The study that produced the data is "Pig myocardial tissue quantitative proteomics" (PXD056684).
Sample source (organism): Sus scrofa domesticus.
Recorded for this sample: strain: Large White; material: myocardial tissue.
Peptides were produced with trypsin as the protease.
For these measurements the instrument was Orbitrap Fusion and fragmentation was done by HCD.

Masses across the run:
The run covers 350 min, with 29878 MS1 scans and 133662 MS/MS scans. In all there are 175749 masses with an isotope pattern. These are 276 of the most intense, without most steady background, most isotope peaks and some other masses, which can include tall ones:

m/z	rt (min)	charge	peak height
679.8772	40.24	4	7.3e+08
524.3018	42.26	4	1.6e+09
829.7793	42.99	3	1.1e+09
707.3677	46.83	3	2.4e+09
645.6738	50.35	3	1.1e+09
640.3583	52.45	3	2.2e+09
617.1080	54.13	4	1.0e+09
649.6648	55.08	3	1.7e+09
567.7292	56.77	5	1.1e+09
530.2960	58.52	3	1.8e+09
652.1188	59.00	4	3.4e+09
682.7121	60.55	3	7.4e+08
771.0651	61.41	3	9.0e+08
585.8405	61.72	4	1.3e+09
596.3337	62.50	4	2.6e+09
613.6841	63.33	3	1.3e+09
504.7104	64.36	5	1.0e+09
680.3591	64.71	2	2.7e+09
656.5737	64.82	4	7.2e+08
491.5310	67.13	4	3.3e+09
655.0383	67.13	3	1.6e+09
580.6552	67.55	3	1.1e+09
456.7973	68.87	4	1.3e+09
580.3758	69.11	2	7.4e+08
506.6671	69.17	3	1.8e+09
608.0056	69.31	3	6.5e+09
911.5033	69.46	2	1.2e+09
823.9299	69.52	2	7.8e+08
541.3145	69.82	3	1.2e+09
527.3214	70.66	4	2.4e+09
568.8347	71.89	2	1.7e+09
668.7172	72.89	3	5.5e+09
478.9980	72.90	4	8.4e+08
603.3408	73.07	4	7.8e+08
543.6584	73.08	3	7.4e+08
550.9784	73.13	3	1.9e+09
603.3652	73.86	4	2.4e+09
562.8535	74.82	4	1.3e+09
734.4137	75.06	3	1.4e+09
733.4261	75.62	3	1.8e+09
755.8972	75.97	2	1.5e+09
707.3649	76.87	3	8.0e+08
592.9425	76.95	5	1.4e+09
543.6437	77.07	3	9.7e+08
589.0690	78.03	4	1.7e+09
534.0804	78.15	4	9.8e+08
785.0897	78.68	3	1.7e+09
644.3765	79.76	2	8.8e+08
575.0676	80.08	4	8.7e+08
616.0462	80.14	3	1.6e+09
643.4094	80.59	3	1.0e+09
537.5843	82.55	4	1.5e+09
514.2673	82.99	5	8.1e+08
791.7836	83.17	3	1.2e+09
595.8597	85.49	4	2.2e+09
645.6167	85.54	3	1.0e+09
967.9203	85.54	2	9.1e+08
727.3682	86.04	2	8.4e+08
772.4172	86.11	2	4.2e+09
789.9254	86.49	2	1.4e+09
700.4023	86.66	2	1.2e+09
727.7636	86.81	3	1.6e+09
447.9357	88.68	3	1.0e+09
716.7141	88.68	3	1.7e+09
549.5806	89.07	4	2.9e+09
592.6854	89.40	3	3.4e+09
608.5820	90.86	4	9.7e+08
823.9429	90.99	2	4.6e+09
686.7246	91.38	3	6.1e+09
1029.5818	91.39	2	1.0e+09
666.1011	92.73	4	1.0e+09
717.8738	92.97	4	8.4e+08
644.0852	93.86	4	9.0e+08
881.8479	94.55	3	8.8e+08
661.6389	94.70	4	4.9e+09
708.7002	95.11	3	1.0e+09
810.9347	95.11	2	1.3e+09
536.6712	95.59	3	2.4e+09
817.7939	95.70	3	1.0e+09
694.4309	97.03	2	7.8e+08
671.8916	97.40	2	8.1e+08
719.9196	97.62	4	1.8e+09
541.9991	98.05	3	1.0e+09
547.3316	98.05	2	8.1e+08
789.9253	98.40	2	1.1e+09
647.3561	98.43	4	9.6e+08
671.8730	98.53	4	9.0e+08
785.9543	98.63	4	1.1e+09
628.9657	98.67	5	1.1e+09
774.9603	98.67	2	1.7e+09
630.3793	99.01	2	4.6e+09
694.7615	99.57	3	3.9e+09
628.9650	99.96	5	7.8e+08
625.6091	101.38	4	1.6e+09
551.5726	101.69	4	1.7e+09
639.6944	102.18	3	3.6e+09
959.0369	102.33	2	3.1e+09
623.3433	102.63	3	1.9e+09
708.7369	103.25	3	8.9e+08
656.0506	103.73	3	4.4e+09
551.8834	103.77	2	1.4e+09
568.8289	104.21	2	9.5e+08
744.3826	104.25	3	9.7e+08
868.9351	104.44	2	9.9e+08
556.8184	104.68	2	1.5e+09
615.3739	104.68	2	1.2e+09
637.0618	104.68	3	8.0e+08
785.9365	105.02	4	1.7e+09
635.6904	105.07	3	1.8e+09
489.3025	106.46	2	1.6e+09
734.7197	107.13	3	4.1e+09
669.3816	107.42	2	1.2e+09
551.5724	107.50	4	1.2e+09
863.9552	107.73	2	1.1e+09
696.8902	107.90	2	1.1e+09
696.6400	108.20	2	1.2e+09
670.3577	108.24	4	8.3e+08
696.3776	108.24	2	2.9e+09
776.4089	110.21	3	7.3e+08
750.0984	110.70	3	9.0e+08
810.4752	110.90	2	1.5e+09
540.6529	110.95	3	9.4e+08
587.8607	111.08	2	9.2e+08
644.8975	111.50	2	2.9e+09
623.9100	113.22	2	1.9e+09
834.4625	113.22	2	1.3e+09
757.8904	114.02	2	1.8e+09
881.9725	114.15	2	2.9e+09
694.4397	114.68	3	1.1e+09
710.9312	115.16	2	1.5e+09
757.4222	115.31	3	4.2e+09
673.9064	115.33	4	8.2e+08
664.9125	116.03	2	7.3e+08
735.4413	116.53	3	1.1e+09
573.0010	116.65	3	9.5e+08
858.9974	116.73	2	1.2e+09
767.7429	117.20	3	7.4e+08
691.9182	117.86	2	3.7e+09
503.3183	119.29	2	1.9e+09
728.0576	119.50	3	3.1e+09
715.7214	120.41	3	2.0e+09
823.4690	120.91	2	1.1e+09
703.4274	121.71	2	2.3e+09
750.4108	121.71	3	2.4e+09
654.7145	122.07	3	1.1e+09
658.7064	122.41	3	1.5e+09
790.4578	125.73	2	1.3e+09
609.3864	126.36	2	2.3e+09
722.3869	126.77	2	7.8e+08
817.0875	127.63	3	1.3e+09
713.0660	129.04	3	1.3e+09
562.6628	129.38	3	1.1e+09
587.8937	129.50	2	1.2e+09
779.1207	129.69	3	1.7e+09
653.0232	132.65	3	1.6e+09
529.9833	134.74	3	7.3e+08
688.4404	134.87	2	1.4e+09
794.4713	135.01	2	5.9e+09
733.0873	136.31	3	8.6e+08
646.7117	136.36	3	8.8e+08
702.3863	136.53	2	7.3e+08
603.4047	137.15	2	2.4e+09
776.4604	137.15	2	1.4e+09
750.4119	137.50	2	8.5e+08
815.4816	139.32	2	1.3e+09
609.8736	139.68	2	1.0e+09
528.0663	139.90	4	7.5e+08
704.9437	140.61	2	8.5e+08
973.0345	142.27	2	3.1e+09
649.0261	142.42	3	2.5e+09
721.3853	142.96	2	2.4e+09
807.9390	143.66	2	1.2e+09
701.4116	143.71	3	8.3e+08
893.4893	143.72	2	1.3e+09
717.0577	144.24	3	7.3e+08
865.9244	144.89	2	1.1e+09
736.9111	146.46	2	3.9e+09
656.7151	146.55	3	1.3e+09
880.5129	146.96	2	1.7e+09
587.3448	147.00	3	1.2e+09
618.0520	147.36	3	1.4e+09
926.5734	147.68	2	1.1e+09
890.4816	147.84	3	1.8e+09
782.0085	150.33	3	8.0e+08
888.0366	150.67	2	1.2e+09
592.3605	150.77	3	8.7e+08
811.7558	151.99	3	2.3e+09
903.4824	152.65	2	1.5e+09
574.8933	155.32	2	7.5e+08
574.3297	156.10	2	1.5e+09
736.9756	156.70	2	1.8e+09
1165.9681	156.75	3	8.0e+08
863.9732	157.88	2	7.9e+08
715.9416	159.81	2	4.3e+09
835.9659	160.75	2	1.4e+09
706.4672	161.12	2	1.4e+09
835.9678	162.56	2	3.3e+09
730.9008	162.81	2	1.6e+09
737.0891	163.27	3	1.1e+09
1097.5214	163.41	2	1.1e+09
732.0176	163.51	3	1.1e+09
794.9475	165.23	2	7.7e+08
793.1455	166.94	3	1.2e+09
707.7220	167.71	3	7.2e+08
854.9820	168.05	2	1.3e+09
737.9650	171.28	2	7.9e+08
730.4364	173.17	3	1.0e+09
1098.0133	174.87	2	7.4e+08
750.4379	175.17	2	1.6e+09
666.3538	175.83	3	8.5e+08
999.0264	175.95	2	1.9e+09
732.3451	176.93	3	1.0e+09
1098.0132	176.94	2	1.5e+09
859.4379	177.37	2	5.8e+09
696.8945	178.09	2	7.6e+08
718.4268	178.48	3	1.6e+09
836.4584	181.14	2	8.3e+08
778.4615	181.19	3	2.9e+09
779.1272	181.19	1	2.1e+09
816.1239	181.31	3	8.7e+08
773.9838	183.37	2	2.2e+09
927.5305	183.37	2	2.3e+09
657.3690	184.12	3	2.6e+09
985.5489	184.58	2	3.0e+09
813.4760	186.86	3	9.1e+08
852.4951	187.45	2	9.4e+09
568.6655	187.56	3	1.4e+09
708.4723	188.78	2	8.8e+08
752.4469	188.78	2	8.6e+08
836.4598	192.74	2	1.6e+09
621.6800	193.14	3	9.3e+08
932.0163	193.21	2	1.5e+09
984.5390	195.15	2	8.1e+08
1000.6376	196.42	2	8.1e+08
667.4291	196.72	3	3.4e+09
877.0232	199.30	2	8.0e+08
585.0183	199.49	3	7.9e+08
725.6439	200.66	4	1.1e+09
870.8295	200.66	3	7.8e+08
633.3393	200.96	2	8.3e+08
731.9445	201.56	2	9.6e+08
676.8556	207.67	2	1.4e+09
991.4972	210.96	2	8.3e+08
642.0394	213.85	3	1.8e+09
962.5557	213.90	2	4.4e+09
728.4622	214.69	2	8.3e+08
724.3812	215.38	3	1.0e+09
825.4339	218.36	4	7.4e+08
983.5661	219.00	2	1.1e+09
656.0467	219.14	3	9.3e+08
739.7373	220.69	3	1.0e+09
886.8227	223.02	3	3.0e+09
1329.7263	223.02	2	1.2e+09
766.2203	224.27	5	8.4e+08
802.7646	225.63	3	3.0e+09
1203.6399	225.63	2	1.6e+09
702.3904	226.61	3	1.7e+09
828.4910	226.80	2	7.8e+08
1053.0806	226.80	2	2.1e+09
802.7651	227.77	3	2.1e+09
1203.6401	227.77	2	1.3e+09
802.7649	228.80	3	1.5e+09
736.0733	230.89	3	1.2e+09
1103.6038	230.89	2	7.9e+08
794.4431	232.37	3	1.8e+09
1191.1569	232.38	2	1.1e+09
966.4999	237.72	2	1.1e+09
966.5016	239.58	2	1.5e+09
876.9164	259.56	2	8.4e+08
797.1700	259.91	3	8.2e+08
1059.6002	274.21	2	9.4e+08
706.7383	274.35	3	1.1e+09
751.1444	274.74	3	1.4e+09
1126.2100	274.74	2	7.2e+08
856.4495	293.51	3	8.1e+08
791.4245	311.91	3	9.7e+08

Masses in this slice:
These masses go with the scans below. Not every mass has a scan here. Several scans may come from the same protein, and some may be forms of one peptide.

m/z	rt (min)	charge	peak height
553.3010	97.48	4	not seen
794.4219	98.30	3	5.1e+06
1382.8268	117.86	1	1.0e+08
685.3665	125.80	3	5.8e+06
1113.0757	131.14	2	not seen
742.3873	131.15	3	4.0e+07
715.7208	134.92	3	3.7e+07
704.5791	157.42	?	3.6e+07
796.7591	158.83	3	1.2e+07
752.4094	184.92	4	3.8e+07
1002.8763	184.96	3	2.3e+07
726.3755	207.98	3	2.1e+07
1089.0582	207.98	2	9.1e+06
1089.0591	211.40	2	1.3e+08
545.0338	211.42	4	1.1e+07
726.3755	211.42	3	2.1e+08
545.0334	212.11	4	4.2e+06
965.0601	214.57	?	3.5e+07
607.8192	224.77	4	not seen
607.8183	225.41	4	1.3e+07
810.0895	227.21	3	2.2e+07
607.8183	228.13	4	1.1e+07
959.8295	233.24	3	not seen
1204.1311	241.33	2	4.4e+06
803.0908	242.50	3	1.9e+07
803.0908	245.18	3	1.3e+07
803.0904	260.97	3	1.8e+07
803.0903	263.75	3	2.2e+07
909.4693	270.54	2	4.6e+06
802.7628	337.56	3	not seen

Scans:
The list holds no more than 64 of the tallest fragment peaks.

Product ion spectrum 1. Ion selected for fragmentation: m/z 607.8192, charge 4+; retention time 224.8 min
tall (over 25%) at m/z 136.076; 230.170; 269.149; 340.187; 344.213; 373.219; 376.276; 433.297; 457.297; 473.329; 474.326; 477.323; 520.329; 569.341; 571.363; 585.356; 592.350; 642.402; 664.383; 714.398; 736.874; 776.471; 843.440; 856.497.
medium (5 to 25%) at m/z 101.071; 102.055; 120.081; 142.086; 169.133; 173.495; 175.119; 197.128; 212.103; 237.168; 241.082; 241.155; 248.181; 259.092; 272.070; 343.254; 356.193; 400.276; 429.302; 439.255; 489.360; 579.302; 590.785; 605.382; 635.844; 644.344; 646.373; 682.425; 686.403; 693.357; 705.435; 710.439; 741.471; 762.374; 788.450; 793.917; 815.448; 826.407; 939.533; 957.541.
Putative peptide: (+229.16)-NLQEEISDLTEQLGSSGK(+229.16) + a sodium ion in place of a proton (+21.982 Da) (site open)
How sure: highly likely, 90%
Fragment matches: b_5 = 843.440; y_1 = 376.276; y_5 = 664.383; y_2 = 433.297; b_3 = 585.356; b_4 = 714.398; intact tag = 230.170; b_2 = 457.297; b_1 = 344.213; y_3 = 520.329; y_12++ = 736.874; imm(E) = 102.055; b_5-NH3 = 826.407; y_10++ = 635.844; a_5 = 815.448; y_9++ = 579.302; a_2 = 429.302; a_4 = 686.403; imm(Q) = 101.071; y_11++ = 693.357; y_5-H2O = 646.373

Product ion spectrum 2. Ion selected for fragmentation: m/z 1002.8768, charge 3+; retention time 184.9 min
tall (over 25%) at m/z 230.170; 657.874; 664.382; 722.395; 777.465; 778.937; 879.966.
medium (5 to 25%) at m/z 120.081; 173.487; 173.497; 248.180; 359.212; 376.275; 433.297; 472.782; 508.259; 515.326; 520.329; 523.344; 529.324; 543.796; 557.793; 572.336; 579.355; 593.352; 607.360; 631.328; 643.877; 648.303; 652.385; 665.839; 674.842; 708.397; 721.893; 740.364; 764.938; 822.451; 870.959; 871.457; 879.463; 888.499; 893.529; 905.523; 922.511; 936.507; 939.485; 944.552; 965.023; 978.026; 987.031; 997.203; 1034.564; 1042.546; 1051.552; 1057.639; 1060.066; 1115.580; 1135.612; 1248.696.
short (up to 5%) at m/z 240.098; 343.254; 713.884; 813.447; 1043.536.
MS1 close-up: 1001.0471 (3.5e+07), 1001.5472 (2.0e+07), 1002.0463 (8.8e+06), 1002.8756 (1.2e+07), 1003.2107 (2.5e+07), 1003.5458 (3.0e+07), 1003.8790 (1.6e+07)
Relative to scan 1, the neutral mass is about 578.36 Da heavier. The peaks in common include that scan's y_1, y_2, y_3 and y_5.
Putative peptide: (+229.16)-ENK(+229.16)NLQEEISDLTEQLGSSGK(+229.16)
How sure: almost certain, 99%
Fragment matches: b_11++ = 879.966; y_5 = 664.382; b_8++ = 722.395; intact tag = 230.170; y_6 = 777.465; b_7++ = 657.874; b_9++ = 778.937; y_1 = 376.275; y_4 = 607.360; y_3 = 520.329; y_2 = 433.297; b_12++ = 936.507; b_6++ = 593.352; y_7 = 905.523; b_10++ = 822.451; b_11-NH3++ = 871.457; b_13++ = 987.031; y_9 = 1135.612; b_14++ = 1051.552; y_8 = 1034.564; b_13-H2O++ = 978.026; b_11-H2O++ = 870.959; b_15++ = 1115.580; b_4++ = 472.782; y_7-NH3 = 888.499; b_5++ = 529.324; b_14-H2O++ = 1042.546; b_4 = 944.552; p-NH3+++ = 997.203; b_1 = 359.212; b_5 = 1057.639; y_10 = 1248.696; b_10-H2O++ = 813.447; b_8-NH3++ = 713.884

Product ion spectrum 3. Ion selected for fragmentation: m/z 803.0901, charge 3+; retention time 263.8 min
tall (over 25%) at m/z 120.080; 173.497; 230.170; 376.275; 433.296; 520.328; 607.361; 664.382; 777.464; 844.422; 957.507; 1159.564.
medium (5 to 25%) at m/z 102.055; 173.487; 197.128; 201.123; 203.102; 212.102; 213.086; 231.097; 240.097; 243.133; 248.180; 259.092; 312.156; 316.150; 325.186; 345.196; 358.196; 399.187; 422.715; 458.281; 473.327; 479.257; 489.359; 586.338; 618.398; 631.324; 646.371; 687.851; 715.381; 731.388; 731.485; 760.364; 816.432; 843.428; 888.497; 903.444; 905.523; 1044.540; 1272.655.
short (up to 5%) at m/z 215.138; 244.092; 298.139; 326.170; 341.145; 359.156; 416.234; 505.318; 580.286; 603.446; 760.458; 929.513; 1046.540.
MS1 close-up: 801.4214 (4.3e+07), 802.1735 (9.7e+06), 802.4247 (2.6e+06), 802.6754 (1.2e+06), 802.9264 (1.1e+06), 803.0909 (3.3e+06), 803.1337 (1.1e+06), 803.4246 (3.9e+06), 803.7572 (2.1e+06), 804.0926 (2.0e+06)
Compared with scan 1, the neutral mass is about 21.00 Da lighter. Recurring here: that scan's y_1, y_2, y_3 and y_5.
Putative peptide: (+229.16)-N(+0.98)LQEEISDLTEQLGSSGK(+229.16)
How sure: almost certain, 99%
Fragment matches: y_5 = 664.382; b_5 = 844.422; y_1 = 376.275; intact tag = 230.170; y_2 = 433.296; b_8 = 1159.564; y_6 = 777.464; y_4 = 607.361; b_6 = 957.507; y_3 = 520.328; b_1 = 345.196; b_4 = 715.381; b_3 = 586.338; b_2 = 458.281; internal LT-H2O = 197.128; internal TE = 231.097; y_5-H2O = 646.371; y_7 = 905.523; y_7-NH3 = 888.497; internal IS = 201.123; imm(E) = 102.055; a_5 = 816.432; b_7 = 1044.540; internal TE-CO = 203.102; b_9 = 1272.655; internal EI = 243.133; internal ISD = 316.150; internal EE = 259.092; internal TE-H2O = 213.086; a_6 = 929.513; internal LT = 215.138; internal ISD-H2O = 298.139; internal TEQ = 359.156; internal TEQ-H2O = 341.145

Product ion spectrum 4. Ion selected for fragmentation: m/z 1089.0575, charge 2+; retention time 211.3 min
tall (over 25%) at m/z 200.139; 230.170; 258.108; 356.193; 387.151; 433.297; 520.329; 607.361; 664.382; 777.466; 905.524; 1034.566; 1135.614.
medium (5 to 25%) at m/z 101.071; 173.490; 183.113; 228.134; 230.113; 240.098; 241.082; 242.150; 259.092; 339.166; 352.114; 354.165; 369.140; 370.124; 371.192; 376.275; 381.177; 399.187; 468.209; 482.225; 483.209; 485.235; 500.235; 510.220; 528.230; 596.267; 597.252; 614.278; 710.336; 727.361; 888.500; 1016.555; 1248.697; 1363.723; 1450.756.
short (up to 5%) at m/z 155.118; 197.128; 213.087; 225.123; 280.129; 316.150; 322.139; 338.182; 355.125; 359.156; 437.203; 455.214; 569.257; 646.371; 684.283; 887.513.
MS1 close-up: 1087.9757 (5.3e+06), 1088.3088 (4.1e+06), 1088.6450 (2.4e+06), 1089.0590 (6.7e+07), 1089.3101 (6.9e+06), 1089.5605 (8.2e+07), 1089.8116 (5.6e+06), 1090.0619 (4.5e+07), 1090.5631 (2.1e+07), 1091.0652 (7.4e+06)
Relative to scan 3, the neutral mass is about 230.15 Da lighter. Recurring here: that scan's y_1, y_2, y_3, y_4, y_5, y_6 and y_7. Shifted by that mass: that scan's b_2 to 228.134, b_3 to 356.193, b_4 to 485.235, b_5 to 614.278, b_6 to 727.361.
Putative peptide: NLQEEISDLTEQLGSSGK(+229.16)
How sure: almost certain, 99%
Fragment matches: y_5 = 664.382; y_6 = 777.466; a_2 = 200.139; b_3 = 356.193; y_2 = 433.297; y_3 = 520.329; y_7 = 905.524; y_9 = 1135.614; intact tag = 230.170; y_4 = 607.361; internal QE = 258.108; y_8 = 1034.566; internal QEE = 387.151; y_1 = 376.275; b_5 = 614.278; b_2 = 228.134; b_4 = 485.235; internal EE-H2O = 241.082; imm(Q) = 101.071; y_12 = 1450.756; internal QEE-H2O = 369.140; y_7-NH3 = 888.500; y_10 = 1248.697; b_3-NH3 = 339.166; b_5-NH3 = 597.252; internal LQ = 242.150; internal QE-H2O = 240.098; b_4-NH3 = 468.209; b_6-NH3 = 710.336; internal EE = 259.092; y_11 = 1363.723; internal LQEE = 500.235; b_5-H2O = 596.267; internal LQE = 371.192; b_6 = 727.361; y_8-H2O = 1016.555; internal QE-CO = 230.113; y_7-H2O = 887.513; internal TEQ = 359.156; b_3-H2O = 338.182; internal ISD = 316.150; y_5-H2O = 646.371

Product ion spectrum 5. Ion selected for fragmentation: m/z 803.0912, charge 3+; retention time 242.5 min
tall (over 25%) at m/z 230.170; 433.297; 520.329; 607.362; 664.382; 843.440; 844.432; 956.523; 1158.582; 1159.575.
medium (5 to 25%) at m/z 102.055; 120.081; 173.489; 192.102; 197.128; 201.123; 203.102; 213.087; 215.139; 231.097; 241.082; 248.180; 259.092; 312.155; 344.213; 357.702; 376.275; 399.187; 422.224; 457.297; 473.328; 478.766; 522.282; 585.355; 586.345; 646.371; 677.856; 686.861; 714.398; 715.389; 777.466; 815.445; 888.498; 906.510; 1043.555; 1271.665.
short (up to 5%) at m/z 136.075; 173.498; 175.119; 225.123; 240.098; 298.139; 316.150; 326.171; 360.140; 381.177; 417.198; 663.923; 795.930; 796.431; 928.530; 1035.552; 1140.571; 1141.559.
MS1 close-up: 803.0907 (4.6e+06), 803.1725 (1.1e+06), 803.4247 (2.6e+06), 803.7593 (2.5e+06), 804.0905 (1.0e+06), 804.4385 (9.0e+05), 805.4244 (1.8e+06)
The same precursor as scan 3, but 21 min earlier. A modification may sit on another residue here, which would move the fragments between the two sites. The peaks in common include scan 3's y_1, y_2, y_3, y_4, y_5 and y_6.
Putative peptide: (+229.16)-NLQEEISDLTEQ(+0.98)LGSSGK(+229.16)
How sure: almost certain, 99%
Fragment matches: y_5 = 664.382; b_5 = 843.440; y_2 = 433.297; y_4 = 607.362; intact tag = 230.170; y_3 = 520.329; b_8 = 1158.582; b_6 = 956.523; y_1 = 376.275; y_6 = 777.466; b_4 = 714.398; b_3 = 585.355; internal TE = 231.097; b_2 = 457.297; internal EE = 259.092; y_5-H2O = 646.371; b_7 = 1043.555; internal LT-H2O = 197.128; b_9 = 1271.665; y_7 = 906.510; internal IS = 201.123; internal LT = 215.139; internal TE-CO = 203.102; b_1 = 344.213; imm(E) = 102.055; internal EE-H2O = 241.082; y_7-H2O = 888.498; a_5 = 815.445; internal TE-H2O = 213.087; internal TEQ(+0.98) = 360.140; internal ISD-H2O = 298.139; y_8 = 1035.552; internal SDLT = 417.198; internal ISD = 316.150; a_6 = 928.530; b_8-NH3 = 1141.559; b_8-H2O = 1140.571

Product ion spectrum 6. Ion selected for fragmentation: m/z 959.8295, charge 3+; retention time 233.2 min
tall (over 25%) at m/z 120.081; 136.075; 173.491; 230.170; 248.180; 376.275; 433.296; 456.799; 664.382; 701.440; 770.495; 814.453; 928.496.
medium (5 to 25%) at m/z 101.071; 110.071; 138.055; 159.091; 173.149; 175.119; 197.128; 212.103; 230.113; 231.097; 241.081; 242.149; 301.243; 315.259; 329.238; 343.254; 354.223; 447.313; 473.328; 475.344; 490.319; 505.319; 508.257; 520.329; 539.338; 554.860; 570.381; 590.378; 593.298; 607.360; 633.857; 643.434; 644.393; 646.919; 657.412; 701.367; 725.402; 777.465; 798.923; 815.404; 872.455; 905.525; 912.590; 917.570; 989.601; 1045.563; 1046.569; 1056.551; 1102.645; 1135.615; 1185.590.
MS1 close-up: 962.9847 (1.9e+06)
Against scan 2, the neutral mass is about 129.14 Da lighter. Recurring here: scan 2's y_1, y_2, y_3, y_4, y_5, y_6, y_7 and y_9. Shifted by that mass, divided by the ion's charge: scan 2's b_4 to 815.404, b_5 to 928.496, b_7++ to 593.298.
Putative peptide: (+229.16)-ENK(+100.02)NLQEEISDLTEQLGSSGK(+229.16)
How sure: highly likely, 90%
Fragment matches: intact tag = 230.170; y_1 = 376.275; y_5 = 664.382; b_5 = 928.496; y_2 = 433.296; y_3 = 520.329; y_6 = 777.465; b_6 = 1056.551; y_4 = 607.360; b_4 = 815.404; b_3 = 701.367; b_7++ = 593.298; y_9 = 1135.615; b_7 = 1185.590; y_7 = 905.525; imm(Q) = 101.071

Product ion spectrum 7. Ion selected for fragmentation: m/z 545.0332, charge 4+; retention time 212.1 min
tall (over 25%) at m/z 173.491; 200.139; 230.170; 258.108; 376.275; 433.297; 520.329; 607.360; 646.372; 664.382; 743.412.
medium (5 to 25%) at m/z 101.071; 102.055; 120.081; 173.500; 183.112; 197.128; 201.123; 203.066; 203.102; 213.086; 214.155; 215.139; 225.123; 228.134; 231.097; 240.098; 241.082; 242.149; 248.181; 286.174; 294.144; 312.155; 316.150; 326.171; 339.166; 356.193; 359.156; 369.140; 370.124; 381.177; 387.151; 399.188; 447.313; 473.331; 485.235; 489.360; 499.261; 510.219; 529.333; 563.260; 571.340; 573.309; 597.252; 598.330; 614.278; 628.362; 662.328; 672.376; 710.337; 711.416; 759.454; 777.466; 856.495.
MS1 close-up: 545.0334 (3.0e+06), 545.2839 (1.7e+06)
The same neutral mass as scan 4, in a different charge state. The peaks in common include that scan's b_4, b_5, y_1, y_2, y_3, y_4, y_5 and y_6.
Putative peptide: NLQEEISDLTEQLGSSGK(+229.16)
How sure: almost certain, 99%
Fragment matches: y_2 = 433.297; y_5 = 664.382; y_1 = 376.275; y_3 = 520.329; a_2 = 200.139; intact tag = 230.170; internal QE = 258.108; y_4 = 607.360; y_5-H2O = 646.372; y_6 = 777.466; b_3 = 356.193; internal TE = 231.097; internal QEE = 387.151; b_5 = 614.278; imm(Q) = 101.071; internal QE-H2O = 240.098; b_4 = 485.235; internal TEQ = 359.156; b_2 = 228.134; internal IS = 201.123; internal LT-H2O = 197.128; internal TE-CO = 203.102; internal IS-H2O = 183.112; b_5-NH3 = 597.252; internal QEE-H2O = 369.140; imm(E) = 102.055; y_6-H2O = 759.454; internal TE-H2O = 213.086; internal LQ = 242.149; b_3-NH3 = 339.166; internal LT = 215.139; internal LQ-CO = 214.155; internal ISD = 316.150; internal SD = 203.066; b_6-NH3 = 710.337

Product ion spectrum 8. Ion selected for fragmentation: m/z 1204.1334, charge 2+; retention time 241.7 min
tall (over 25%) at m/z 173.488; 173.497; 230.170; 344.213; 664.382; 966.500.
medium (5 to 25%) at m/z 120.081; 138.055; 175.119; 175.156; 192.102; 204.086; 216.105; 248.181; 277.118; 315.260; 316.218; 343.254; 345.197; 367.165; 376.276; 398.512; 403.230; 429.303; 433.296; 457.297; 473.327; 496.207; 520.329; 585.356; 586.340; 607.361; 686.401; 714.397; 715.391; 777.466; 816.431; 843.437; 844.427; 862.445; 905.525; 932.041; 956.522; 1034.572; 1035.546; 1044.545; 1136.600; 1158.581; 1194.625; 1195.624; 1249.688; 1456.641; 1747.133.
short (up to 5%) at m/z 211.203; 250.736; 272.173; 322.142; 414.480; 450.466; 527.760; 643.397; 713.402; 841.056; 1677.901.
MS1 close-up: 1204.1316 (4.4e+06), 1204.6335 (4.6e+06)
Same neutral mass as scan 5, in a different charge state. Shared peaks include that scan's b_8, y_1, y_2, y_3, y_4, y_5, y_6 and y_8.
Putative peptide: (+229.16)-NLQEEISDLTEQ(+0.98)LGSSGK(+229.16)
How sure: about even, 50%
Also possible: something unlisted, about even, 50%
Fragment matches: intact tag = 230.170; b_1 = 344.213; y_5 = 664.382; y_1 = 376.276; b_5 = 843.437; b_4 = 714.397; y_2 = 433.296; p-NH3++ = 1195.624; b_2 = 457.297; b_6 = 956.522; y_6 = 777.466; y_3 = 520.329; y_4 = 607.361; b_3 = 585.356; b_8 = 1158.581; a_2 = 429.303; y_10 = 1249.688; y_9 = 1136.600; a_1 = 316.218; a_4 = 686.401; y_8 = 1035.546

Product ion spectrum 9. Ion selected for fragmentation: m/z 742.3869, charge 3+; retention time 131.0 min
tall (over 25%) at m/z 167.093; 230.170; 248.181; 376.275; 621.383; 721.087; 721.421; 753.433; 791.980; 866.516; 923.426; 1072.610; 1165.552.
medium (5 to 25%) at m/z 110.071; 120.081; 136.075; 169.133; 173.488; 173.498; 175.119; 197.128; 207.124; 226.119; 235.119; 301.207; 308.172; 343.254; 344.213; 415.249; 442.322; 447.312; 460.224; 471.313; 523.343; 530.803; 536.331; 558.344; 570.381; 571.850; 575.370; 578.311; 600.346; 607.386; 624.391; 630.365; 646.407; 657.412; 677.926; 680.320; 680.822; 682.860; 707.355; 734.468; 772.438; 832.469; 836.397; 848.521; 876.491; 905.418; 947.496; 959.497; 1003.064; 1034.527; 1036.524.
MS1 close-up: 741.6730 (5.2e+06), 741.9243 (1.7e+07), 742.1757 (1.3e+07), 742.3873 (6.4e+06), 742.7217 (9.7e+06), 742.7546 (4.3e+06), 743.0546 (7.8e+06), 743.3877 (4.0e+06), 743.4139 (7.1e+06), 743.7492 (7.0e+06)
Putative peptide: (+229.16)-NAYEESLEH(+57.02)LETFK(+229.16)
How sure: highly likely, 90%
Fragment matches: intact tag = 230.170; y_1 = 376.275; y_4 = 753.433; b_8 = 1165.552; y_5 = 866.516; b_6 = 923.426; y_3 = 624.391; b_9++ isotope = 680.822; b_9++ = 680.320; imm(H) = 110.071; b_5 = 836.397; b_4 = 707.355; y_6++ = 530.803; b_3 = 578.311; y_2 = 523.343; imm(Y) = 136.075; b_6-H2O = 905.418; b_1 = 344.213; imm(F) = 120.081; b_2 = 415.249

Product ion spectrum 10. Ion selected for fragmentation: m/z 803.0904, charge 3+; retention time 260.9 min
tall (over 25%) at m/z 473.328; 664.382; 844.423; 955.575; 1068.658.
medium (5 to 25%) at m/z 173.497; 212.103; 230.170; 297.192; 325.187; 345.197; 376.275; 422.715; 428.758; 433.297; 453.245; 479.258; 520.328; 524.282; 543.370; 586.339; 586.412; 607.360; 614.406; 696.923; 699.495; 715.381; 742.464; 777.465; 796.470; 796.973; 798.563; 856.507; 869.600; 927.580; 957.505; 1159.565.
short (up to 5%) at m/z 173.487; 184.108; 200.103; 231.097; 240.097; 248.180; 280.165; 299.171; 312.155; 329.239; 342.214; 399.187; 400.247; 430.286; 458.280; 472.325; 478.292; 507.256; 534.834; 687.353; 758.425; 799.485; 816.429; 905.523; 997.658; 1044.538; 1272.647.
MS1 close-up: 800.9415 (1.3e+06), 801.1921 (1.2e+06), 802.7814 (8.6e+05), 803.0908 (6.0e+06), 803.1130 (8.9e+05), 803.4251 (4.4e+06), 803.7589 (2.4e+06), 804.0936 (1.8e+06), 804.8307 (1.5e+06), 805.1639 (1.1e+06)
Same precursor as scan 3, but 3 min earlier. Shared peaks include scan 3's b_9, y_1, y_2, y_3, y_4, y_5, y_6 and y_7.
Putative peptide: (+229.16)-N(+0.98)LQEEISDLTEQLGSSGK(+229.16)
How sure: almost certain, 99%
Fragment matches: y_5 = 664.382; b_5 = 844.423; y_1 = 376.275; intact tag = 230.170; b_8 = 1159.565; y_2 = 433.297; y_6 = 777.465; y_3 = 520.328; b_6 = 957.505; b_1 = 345.197; b_4 = 715.381; y_4 = 607.360; b_3 = 586.339; b_2 = 458.280; a_2 = 430.286; b_7 = 1044.538; b_9 = 1272.647; y_7 = 905.523; internal QLG = 299.171; a_5 = 816.429

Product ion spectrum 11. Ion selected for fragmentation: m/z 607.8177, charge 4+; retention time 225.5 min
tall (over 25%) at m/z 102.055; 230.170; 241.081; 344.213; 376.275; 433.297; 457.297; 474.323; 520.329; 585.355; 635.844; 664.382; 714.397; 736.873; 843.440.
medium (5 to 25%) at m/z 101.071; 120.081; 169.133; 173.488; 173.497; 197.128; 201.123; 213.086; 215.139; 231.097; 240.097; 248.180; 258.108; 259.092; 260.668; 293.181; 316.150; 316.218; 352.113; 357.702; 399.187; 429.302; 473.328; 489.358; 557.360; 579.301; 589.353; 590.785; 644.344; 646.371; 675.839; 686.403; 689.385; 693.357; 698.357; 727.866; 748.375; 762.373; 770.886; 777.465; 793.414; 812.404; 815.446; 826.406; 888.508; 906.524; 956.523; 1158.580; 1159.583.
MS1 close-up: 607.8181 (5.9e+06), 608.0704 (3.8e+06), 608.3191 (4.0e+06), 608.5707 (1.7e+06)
Putative peptide: unassigned

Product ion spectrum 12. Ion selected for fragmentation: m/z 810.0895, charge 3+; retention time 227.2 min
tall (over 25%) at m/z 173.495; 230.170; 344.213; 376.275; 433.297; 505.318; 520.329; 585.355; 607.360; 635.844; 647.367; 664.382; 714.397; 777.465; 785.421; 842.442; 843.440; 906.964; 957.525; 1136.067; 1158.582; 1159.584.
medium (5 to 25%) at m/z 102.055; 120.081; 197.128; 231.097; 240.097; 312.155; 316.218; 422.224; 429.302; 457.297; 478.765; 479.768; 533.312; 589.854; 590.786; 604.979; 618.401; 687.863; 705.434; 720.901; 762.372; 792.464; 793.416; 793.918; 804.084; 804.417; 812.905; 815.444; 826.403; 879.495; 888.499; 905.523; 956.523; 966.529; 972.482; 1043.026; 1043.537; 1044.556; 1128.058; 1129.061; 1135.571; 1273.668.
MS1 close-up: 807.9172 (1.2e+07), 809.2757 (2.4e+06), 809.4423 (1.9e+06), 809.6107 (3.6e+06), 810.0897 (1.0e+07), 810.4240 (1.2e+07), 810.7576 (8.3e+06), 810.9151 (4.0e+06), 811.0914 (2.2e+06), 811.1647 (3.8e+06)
The same neutral mass as scan 1, at another charge, but 2 min later. Recurring here: that scan's b_3, b_4, b_5, y_1, y_2, y_3, y_5 and y_10++.
Putative peptide: (+229.16)-NLQEEISDLTEQLGSSGK(+229.16) with a sodium ion in place of a proton (+21.982 Da); the site is not settled
How sure: highly likely, 90%
Fragment matches: y_5 = 664.382; intact tag = 230.170; b_5 = 843.440; y_2 = 433.297; y_1 = 376.275; y_10++ = 635.844; b_8 isotope = 1159.584; b_1 = 344.213; y_3 = 520.329; b_8 = 1158.582; b_3 = 585.355; b_4 = 714.397; y_6 = 777.465; b_6 isotope = 957.525; y_4 = 607.360; b_2 = 457.297; b_6 = 956.523; p-NH3+++ = 804.417; y_17++ isotope = 1043.537; y_13++ isotope = 793.918; a_2 = 429.302; y_7 = 905.523; imm(E) = 102.055; y_7-NH3 = 888.499; y_17++ = 1043.026; y_13++ = 793.416; a_5 = 815.444; p-H2O+++ = 804.084; a_1 = 316.218

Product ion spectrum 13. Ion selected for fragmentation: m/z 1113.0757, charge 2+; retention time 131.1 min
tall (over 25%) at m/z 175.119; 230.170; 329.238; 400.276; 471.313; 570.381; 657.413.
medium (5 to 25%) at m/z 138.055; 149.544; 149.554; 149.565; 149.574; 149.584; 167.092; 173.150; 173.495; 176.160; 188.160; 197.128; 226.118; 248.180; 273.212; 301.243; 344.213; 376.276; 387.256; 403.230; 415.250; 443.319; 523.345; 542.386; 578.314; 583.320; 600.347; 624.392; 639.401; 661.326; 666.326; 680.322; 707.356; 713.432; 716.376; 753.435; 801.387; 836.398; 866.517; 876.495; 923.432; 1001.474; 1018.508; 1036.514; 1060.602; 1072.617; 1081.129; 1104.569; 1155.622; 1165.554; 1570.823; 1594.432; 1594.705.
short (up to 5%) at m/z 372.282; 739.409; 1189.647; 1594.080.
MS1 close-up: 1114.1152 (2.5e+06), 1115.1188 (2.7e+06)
The same neutral mass as scan 9, at another charge and at about the same time. The peaks in common include that scan's b_6, b_8, b_9++, y_1, y_2, y_3, y_4 and y_5.
Putative peptide: (+229.16)-NAYEESLEH(+57.02)LETFK(+229.16)
How sure: highly likely, 90%
Fragment matches: intact tag = 230.170; y_1 = 376.276; b_1 = 344.213; b_2 = 415.250; p-NH3++ = 1104.569; b_8 = 1165.554; b_5 = 836.398; y_4 = 753.435; y_3 = 624.392; b_4 = 707.356; b_6 = 923.432; y_5 = 866.517; b_3 = 578.314; a_2 = 387.256; y_2 = 523.345; b_9++ = 680.322; b_7 = 1036.514; y_6 = 1060.602; b_11++ = 801.387; b_7-H2O = 1018.508; y_7 = 1189.647

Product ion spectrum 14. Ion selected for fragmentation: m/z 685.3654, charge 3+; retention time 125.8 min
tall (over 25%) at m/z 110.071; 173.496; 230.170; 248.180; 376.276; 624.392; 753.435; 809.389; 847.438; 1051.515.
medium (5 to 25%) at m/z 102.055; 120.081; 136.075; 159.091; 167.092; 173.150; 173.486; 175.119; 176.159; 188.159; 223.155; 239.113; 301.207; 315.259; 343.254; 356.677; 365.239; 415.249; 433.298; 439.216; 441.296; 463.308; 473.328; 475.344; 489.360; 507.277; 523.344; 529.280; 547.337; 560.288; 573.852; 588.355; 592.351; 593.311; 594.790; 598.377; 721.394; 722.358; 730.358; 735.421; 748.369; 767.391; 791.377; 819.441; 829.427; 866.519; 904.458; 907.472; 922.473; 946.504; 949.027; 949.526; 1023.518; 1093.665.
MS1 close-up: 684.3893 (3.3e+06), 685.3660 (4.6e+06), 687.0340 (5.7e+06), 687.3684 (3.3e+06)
Relative to scan 13, the neutral mass is about 171.06 Da lighter. The peaks in common include scan 13's y_1, y_2, y_3, y_4 and y_5. Moved by the same mass, divided by the ion's charge: scan 13's b_9++ to 594.790 (b_8++ here).
Putative peptide: (+229.16)-AYEESLEHLETFK(+229.16)
How sure: almost certain, 99%
Fragment matches: intact tag = 230.170; imm(H) = 110.071; y_1 = 376.276; b_7 = 1051.515; y_4 = 753.435; b_5 = 809.389; y_3 = 624.392; b_6 = 922.473; y_5 = 866.519; y_2 = 523.344; b_8++ = 594.790; imm(Y) = 136.075; b_4 = 722.358; imm(F) = 120.081; imm(E) = 102.055; b_5-H2O = 791.377; y_4-H2O = 735.421; b_3 = 593.311; b_6-H2O = 904.458; a_7 = 1023.518; b_1 = 301.207

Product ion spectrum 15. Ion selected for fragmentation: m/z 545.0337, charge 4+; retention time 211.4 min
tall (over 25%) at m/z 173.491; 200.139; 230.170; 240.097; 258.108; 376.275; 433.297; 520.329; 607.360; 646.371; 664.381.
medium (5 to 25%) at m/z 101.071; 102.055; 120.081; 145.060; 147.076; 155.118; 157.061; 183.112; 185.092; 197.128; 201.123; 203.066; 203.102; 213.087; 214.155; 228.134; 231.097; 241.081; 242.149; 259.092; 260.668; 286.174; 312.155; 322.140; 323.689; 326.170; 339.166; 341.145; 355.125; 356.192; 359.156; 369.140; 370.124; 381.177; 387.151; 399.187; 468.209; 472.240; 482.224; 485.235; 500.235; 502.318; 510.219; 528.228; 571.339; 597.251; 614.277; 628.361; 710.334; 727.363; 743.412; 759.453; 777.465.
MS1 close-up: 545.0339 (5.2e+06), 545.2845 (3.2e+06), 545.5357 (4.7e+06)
Same precursor as scan 7. Recurring here: scan 7's b_4, b_5, y_1, y_2, y_3, y_4, y_5 and y_6.
Putative peptide: NLQEEISDLTEQLGSSGK(+229.16)
How sure: almost certain, 99%
Fragment matches: y_2 = 433.297; y_5 = 664.381; y_3 = 520.329; a_2 = 200.139; y_1 = 376.275; y_4 = 607.360; intact tag = 230.170; internal QE-H2O = 240.097; y_5-H2O = 646.371; internal QE = 258.108; b_3 = 356.192; y_6 = 777.465; imm(Q) = 101.071; internal EE-H2O = 241.081; b_5 = 614.277; internal QEE = 387.151; internal TEQ = 359.156; internal TE = 231.097; b_2 = 228.134; internal TE-CO = 203.102; b_4 = 485.235; internal IS = 201.123; b_5-NH3 = 597.251; internal IS-H2O = 183.112; internal LQ = 242.149; y_6-H2O = 759.453; internal QEE-H2O = 369.140; b_3-NH3 = 339.166; internal TE-H2O = 213.087; imm(E) = 102.055; internal LQ-CO = 214.155; internal SD = 203.066; internal GS = 145.060; internal EE = 259.092; y_3++ = 260.668; internal LTEQ = 472.240; internal LQEE = 500.235; b_6-NH3 = 710.334; internal TEQ-H2O = 341.145; b_6 = 727.363; b_4-NH3 = 468.209; y_3-H2O = 502.318; y_5-H2O++ = 323.689

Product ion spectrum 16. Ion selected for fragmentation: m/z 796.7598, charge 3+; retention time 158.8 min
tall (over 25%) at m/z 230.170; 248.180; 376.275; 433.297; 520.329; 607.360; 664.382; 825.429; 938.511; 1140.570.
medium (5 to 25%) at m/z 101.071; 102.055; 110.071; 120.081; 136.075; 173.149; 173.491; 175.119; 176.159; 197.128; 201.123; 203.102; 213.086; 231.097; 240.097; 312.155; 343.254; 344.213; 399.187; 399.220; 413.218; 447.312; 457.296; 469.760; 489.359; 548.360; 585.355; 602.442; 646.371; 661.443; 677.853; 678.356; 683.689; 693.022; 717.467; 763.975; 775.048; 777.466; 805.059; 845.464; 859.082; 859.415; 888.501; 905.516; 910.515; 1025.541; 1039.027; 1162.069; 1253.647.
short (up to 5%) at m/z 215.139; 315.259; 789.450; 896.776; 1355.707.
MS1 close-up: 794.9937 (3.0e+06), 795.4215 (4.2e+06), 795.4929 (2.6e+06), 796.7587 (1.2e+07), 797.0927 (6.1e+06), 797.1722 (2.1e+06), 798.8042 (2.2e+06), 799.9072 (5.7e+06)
Putative peptide: (+229.16)-NLQE(-18.01)EISDLTEQLGSSGK(+229.16)
How sure: about even, 45%
Also possible: (+229.16)-NLQEE(-18.01)ISDLTEQLGSSGK(+229.16), about even, 45%
Fragment matches, taking the likeliest candidate: y_5 = 664.382; intact tag = 230.170; y_1 = 376.275; b_8 = 1140.570; b_5 = 825.429; y_2 = 433.297; y_4 = 607.360; b_6 = 938.511; y_3 = 520.329; y_6 = 777.466; b_3 = 585.355; b_2 = 457.296; b_7 = 1025.541; internal TE = 231.097; b_9 = 1253.647; internal QE(-18.01) = 240.097; b_1 = 344.213; internal LT-H2O = 197.128; y_7-NH3 = 888.501; y_5-H2O = 646.371; imm(E) = 102.055; a_6 = 910.515; internal IS = 201.123; internal TE-CO = 203.102; imm(Q) = 101.071; y_7 = 905.516; internal TE-H2O = 213.086; internal LT = 215.139

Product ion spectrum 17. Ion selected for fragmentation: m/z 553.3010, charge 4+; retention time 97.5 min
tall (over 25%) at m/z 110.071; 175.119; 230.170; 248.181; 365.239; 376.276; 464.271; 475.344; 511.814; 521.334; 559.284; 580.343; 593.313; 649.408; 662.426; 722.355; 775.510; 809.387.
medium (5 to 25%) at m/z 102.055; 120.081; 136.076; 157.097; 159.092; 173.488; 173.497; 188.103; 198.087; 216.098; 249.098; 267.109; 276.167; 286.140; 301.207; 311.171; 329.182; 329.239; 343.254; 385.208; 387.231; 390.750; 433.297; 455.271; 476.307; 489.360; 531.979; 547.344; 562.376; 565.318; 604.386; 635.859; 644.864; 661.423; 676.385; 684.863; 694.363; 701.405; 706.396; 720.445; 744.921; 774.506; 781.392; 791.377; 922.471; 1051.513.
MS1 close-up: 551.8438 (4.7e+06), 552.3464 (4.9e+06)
Compared with scan 14, the neutral mass is about 156.10 Da heavier. Shared peaks include that scan's b_1, b_3, b_4, b_5, b_6 and b_7.
Putative peptide: (+229.16)-AYEESLEHLETFK(+229.16)R
How sure: almost certain, 99%
Fragment matches: intact tag = 230.170; b_3 = 593.313; imm(H) = 110.071; y_7++ = 580.343; y_6++ = 511.814; b_2 = 464.271; b_4 = 722.355; b_5 = 809.387; y_1 = 175.119; imm(E) = 102.055; y_8++ = 644.864; b_1 = 301.207; imm(F) = 120.081; y_5++ = 455.271; b_5-H2O = 791.377; y_4++ = 390.750; imm(Y) = 136.076; a_3 = 565.318; y_7+++ = 387.231; b_7 = 1051.513; y_9++ = 701.405; b_6 = 922.471; y_8-H2O++ = 635.859; a_5 = 781.392; y_10++ = 744.921; a_4 = 694.363

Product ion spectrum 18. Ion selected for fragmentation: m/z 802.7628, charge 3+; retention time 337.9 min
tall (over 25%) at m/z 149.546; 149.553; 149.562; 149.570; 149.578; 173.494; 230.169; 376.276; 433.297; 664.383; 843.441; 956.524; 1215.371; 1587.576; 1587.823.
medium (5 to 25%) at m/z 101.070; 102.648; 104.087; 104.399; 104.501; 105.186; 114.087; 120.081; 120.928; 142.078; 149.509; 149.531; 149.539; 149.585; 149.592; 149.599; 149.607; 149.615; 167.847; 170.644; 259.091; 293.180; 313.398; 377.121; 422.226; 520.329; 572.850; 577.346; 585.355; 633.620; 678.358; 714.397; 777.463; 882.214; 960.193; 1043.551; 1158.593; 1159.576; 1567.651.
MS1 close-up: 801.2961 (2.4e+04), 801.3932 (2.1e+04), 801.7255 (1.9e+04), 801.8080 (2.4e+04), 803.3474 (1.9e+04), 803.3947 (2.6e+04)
Relative to scan 15, the neutral mass is about 229.16 Da heavier. Recurring here: scan 15's y_1, y_2, y_3, y_5 and y_6. Shifted by that mass: scan 15's b_3 to 585.355, b_4 to 714.397, b_5 to 843.441, b_6 to 956.524.
Putative peptide: (+229.16)-NLQEEISDLTEQLGSSGK(+229.16)
How sure: almost certain, 99%
Fragment matches: y_5 = 664.383; b_5 = 843.441; intact tag = 230.169; y_1 = 376.276; b_6 = 956.524; y_2 = 433.297; b_4 = 714.397; y_3 = 520.329; b_8 = 1158.593; b_3 = 585.355; b_7 = 1043.551; y_6 = 777.463; imm(Q) = 101.070

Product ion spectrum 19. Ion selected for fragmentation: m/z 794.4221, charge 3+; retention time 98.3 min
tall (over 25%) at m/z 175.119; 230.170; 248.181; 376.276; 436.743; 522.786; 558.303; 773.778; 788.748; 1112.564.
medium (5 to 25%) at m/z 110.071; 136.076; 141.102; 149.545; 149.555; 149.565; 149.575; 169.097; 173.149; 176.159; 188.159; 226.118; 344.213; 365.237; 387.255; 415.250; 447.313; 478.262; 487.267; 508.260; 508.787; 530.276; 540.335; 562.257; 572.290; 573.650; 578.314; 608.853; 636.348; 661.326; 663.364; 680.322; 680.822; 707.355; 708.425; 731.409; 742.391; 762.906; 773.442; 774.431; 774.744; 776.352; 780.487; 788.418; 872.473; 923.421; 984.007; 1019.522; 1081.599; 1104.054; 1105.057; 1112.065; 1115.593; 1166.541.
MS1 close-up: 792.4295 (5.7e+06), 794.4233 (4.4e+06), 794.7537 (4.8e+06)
Relative to scan 9, this peptide measures about 156.11 Da heavier. The peaks in common include that scan's b_1, b_2, b_3, b_4 and b_9++. Moved by the same mass, divided by the ion's charge: scan 9's y_3 to 780.487 (y_4 here), y_6++ to 608.853 (y_7++ here).
Putative peptide: (+229.16)-NAYEESLEH(+57.02)LETFK(+229.16)R
How sure: highly likely, 90%
Fragment matches: intact tag = 230.170; y_1 = 175.119; p-NH3+++ = 788.748; imm(H) = 110.071; b_1 = 344.213; b_2 = 415.250; y_7++ = 608.853; a_2 = 387.255; b_9++ isotope = 680.822; y_4 = 780.487; b_9++ = 680.322; y_13++ = 984.007; p-H2O+++ = 788.418; y_14++ = 1019.522; imm(Y) = 136.076; b_3 = 578.314; b_4 = 707.355

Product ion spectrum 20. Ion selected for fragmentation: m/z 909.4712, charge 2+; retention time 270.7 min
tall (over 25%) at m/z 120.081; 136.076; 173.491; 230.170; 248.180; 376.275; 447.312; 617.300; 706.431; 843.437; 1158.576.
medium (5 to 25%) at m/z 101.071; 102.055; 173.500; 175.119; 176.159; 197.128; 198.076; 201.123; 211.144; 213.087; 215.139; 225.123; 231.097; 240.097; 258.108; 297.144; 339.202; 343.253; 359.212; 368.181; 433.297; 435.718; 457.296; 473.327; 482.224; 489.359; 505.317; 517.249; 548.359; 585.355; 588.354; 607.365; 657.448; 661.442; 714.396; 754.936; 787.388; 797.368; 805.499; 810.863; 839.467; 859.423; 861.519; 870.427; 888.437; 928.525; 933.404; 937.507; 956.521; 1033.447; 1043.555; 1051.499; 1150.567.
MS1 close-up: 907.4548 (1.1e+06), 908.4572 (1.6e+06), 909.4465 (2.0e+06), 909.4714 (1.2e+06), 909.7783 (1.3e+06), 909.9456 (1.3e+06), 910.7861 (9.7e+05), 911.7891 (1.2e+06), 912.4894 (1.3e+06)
Against scan 18, this peptide measures about 588.34 Da lighter. Shared peaks include scan 18's b_3, b_4, b_5, b_6, b_7 and b_8.
Putative peptide: (+229.16)-NLQEEISDLTEQLG
How sure: more likely than not, 75%
Also possible: something unlisted, less likely, 25%
Fragment matches: intact tag = 230.170; b_5 = 843.437; b_8 = 1158.576; b_4 = 714.396; b_6 = 956.521; b_3 = 585.355; imm(E) = 102.055; b_7 = 1043.555; b_2 = 457.296; imm(Q) = 101.071; a_6 = 928.525

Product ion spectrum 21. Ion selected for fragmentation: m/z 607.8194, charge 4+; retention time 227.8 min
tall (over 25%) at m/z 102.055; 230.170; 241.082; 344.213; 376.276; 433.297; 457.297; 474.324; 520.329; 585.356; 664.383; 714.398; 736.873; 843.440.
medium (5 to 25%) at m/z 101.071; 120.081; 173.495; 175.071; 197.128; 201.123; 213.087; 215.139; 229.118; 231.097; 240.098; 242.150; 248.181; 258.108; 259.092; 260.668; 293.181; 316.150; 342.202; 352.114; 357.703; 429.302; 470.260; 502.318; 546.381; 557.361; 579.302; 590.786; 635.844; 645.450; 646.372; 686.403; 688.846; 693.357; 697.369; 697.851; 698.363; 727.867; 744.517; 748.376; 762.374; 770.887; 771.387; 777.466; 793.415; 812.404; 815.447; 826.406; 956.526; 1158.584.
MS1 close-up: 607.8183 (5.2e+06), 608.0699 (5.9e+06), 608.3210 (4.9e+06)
The same precursor as scan 1, but 3 min later. The peaks in common include scan 1's y_1, y_2, y_3, y_5, y_9++, y_10++, y_11++ and y_12++.
Putative peptide: (+229.16)-NLQEEISDLTEQLGSSGK(+229.16) plus a sodium ion in place of a proton (+21.982 Da), site not determined
How sure: highly likely, 90%
Fragment matches: b_5 = 843.440; y_2 = 433.297; b_3 = 585.356; b_4 = 714.398; b_2 = 457.297; y_5 = 664.383; b_1 = 344.213; y_12++ = 736.873; y_3 = 520.329; y_1 = 376.276; intact tag = 230.170; imm(E) = 102.055; internal EE-H2O = 241.082; b_5-NH3 = 826.406; y_10++ = 635.844; y_9++ = 579.302; a_2 = 429.302; y_6 = 777.466; a_5 = 815.447; y_11++ = 693.357; internal EE = 259.092; y_13++ = 793.415; y_5-H2O = 646.372; internal LT-H2O = 197.128; internal EE-CO = 231.097; imm(Q) = 101.071; a_4 = 686.403; b_8 = 1158.584; a_3 = 557.361; y_12-H2O++ = 727.867; b_6 = 956.526; internal LQ = 242.150; internal DL = 229.118; b_4-NH3 = 697.369; internal LT = 215.139; y_3++ = 260.668; internal QE-H2O = 240.098; internal QE = 258.108; y_3-H2O = 502.318; internal SS = 175.071; internal ISD = 316.150; internal IS = 201.123

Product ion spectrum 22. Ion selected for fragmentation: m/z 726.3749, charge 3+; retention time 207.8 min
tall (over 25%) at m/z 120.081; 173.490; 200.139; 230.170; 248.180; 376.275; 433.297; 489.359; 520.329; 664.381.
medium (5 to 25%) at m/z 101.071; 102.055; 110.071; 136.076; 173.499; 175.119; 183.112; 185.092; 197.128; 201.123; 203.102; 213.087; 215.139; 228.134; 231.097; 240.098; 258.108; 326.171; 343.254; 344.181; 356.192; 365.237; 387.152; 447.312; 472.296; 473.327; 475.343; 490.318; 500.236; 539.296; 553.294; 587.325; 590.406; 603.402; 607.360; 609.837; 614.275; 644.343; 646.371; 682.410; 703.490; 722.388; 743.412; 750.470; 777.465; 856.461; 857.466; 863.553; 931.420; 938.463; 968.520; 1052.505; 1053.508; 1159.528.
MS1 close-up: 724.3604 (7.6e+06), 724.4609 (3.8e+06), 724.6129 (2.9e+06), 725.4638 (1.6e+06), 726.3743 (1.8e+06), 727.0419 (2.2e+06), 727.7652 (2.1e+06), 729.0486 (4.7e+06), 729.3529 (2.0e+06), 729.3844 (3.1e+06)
The same neutral mass as scan 7, in a different charge state, but 4 min earlier. The peaks in common include scan 7's b_3, b_5, y_1, y_2, y_3, y_4, y_5 and y_6.
Putative peptide: NLQEEISDLTEQLGSSGK(+229.16)
How sure: almost certain, 99%
Fragment matches: y_1 = 376.275; y_5 = 664.381; intact tag = 230.170; y_2 = 433.297; a_2 = 200.139; y_3 = 520.329; y_4 = 607.360; y_6 = 777.465; imm(E) = 102.055; internal LTE = 344.181; y_5-H2O = 646.371; imm(Q) = 101.071; b_3 = 356.192; b_2 = 228.134; b_5 = 614.275; internal QEE = 387.152; internal LTE-H2O = 326.171; internal LQEE = 500.236

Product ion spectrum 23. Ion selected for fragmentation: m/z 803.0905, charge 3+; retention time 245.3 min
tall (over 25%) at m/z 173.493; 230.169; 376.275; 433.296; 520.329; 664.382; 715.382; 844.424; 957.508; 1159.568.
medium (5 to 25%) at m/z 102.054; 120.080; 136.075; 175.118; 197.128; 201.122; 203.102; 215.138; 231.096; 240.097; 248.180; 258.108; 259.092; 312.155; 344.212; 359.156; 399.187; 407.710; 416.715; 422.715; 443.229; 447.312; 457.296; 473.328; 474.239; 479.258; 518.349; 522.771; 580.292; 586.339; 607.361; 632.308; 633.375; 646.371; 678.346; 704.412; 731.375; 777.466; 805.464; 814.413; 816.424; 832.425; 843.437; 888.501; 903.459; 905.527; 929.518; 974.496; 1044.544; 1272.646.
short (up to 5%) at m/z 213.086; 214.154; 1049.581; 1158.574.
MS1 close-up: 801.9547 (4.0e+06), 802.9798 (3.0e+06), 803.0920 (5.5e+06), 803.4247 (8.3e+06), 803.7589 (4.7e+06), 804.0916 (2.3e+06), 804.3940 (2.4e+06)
The same precursor as scan 10, but 16 min earlier. A modification may sit on another residue here, which would move the fragments between the two sites. Recurring here: that scan's b_9, y_1, y_2, y_3, y_4, y_5, y_6 and y_7.
Putative peptide: (+229.16)-NLQ(+0.98)EEISDLTEQLGSSGK(+229.16)
How sure: almost certain, 98%
Fragment matches: y_5 = 664.382; b_5 = 844.424; intact tag = 230.169; b_8 = 1159.568; y_1 = 376.275; y_2 = 433.296; b_6 = 957.508; b_4 = 715.382; y_3 = 520.329; y_4 = 607.361; y_6 = 777.466; b_3 = 586.339; internal TE = 231.096; internal LT-H2O = 197.128; b_7 = 1044.544; internal EQ-H2O = 240.097; y_7 = 905.527; b_2 = 457.296; b_9 = 1272.646; internal Q(+0.98)E = 259.092; internal EQ = 258.108; internal TE-CO = 203.102; internal LT = 215.138; b_1 = 344.212; imm(E) = 102.054; a_5 = 816.424; internal IS = 201.122; y_5-H2O = 646.371; internal TEQ = 359.156; a_6 = 929.518; y_7-NH3 = 888.501; internal TE-H2O = 213.086

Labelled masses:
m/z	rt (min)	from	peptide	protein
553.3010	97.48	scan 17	(+229.16)-AYEESLEHLETFK(+229.16)R	MYH7
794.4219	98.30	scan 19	(+229.16)-NAYEESLEH(+57.02)LETFK(+229.16)R	MYH7
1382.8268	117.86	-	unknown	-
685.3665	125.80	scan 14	(+229.16)-AYEESLEHLETFK(+229.16)	MYH7
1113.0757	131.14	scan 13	(+229.16)-NAYEESLEH(+57.02)LETFK(+229.16)	MYH7
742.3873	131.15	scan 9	(+229.16)-NAYEESLEH(+57.02)LETFK(+229.16)	MYH7
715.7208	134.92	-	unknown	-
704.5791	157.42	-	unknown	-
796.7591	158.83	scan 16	(+229.16)-NLQE(-18.01)EISDLTEQLGSSGK(+229.16) (site uncertain)	MYH7
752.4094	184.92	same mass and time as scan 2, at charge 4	(+229.16)-ENK(+229.16)NLQEEISDLTEQLGSSGK(+229.16)	MYH7
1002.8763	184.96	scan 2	(+229.16)-ENK(+229.16)NLQEEISDLTEQLGSSGK(+229.16)	MYH7
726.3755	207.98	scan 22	NLQEEISDLTEQLGSSGK(+229.16)	MYH7
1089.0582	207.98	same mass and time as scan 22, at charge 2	NLQEEISDLTEQLGSSGK(+229.16)	MYH7
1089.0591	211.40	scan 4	NLQEEISDLTEQLGSSGK(+229.16)	MYH7
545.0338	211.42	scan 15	NLQEEISDLTEQLGSSGK(+229.16)	MYH7
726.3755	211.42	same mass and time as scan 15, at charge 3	NLQEEISDLTEQLGSSGK(+229.16)	MYH7
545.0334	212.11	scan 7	NLQEEISDLTEQLGSSGK(+229.16)	MYH7
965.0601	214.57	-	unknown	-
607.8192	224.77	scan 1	(+229.16)-NLQEEISDLTEQLGSSGK(+229.16) with a sodium ion in place of a proton (+21.982 Da); the site is not settled	MYH7
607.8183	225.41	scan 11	unknown	-
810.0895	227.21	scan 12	(+229.16)-NLQEEISDLTEQLGSSGK(+229.16), carrying a sodium ion in place of a proton (+21.982 Da) at an undetermined site	MYH7
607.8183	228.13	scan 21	(+229.16)-NLQEEISDLTEQLGSSGK(+229.16) plus a sodium ion in place of a proton (+21.982 Da), site not determined	MYH7
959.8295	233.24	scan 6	(+229.16)-ENK(+100.02)NLQEEISDLTEQLGSSGK(+229.16)	MYH7
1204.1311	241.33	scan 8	(+229.16)-NLQEEISDLTEQ(+0.98)LGSSGK(+229.16) (uncertain)	MYH7, if the peptide is right
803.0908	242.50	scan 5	(+229.16)-NLQEEISDLTEQ(+0.98)LGSSGK(+229.16)	MYH7
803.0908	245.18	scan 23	(+229.16)-NLQ(+0.98)EEISDLTEQLGSSGK(+229.16)	MYH7
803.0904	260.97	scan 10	(+229.16)-N(+0.98)LQEEISDLTEQLGSSGK(+229.16)	MYH7
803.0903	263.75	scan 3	(+229.16)-N(+0.98)LQEEISDLTEQLGSSGK(+229.16)	MYH7
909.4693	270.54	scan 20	(+229.16)-NLQEEISDLTEQLG (uncertain)	MYH7, if the peptide is right
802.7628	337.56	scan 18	(+229.16)-NLQEEISDLTEQLGSSGK(+229.16)	MYH7

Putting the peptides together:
- Scans 1, 2, 3, 4, 5, 6, 7, 9, 10, 12, 13, 14, 15, 16, 17, 18, 19, 21, 22 and 23: 6 peptides of Myosin-7 (MYH7, P79293). These scans cover residues 1486-1521 of its 1935 residues. Scans 8 and 20 may belong here too.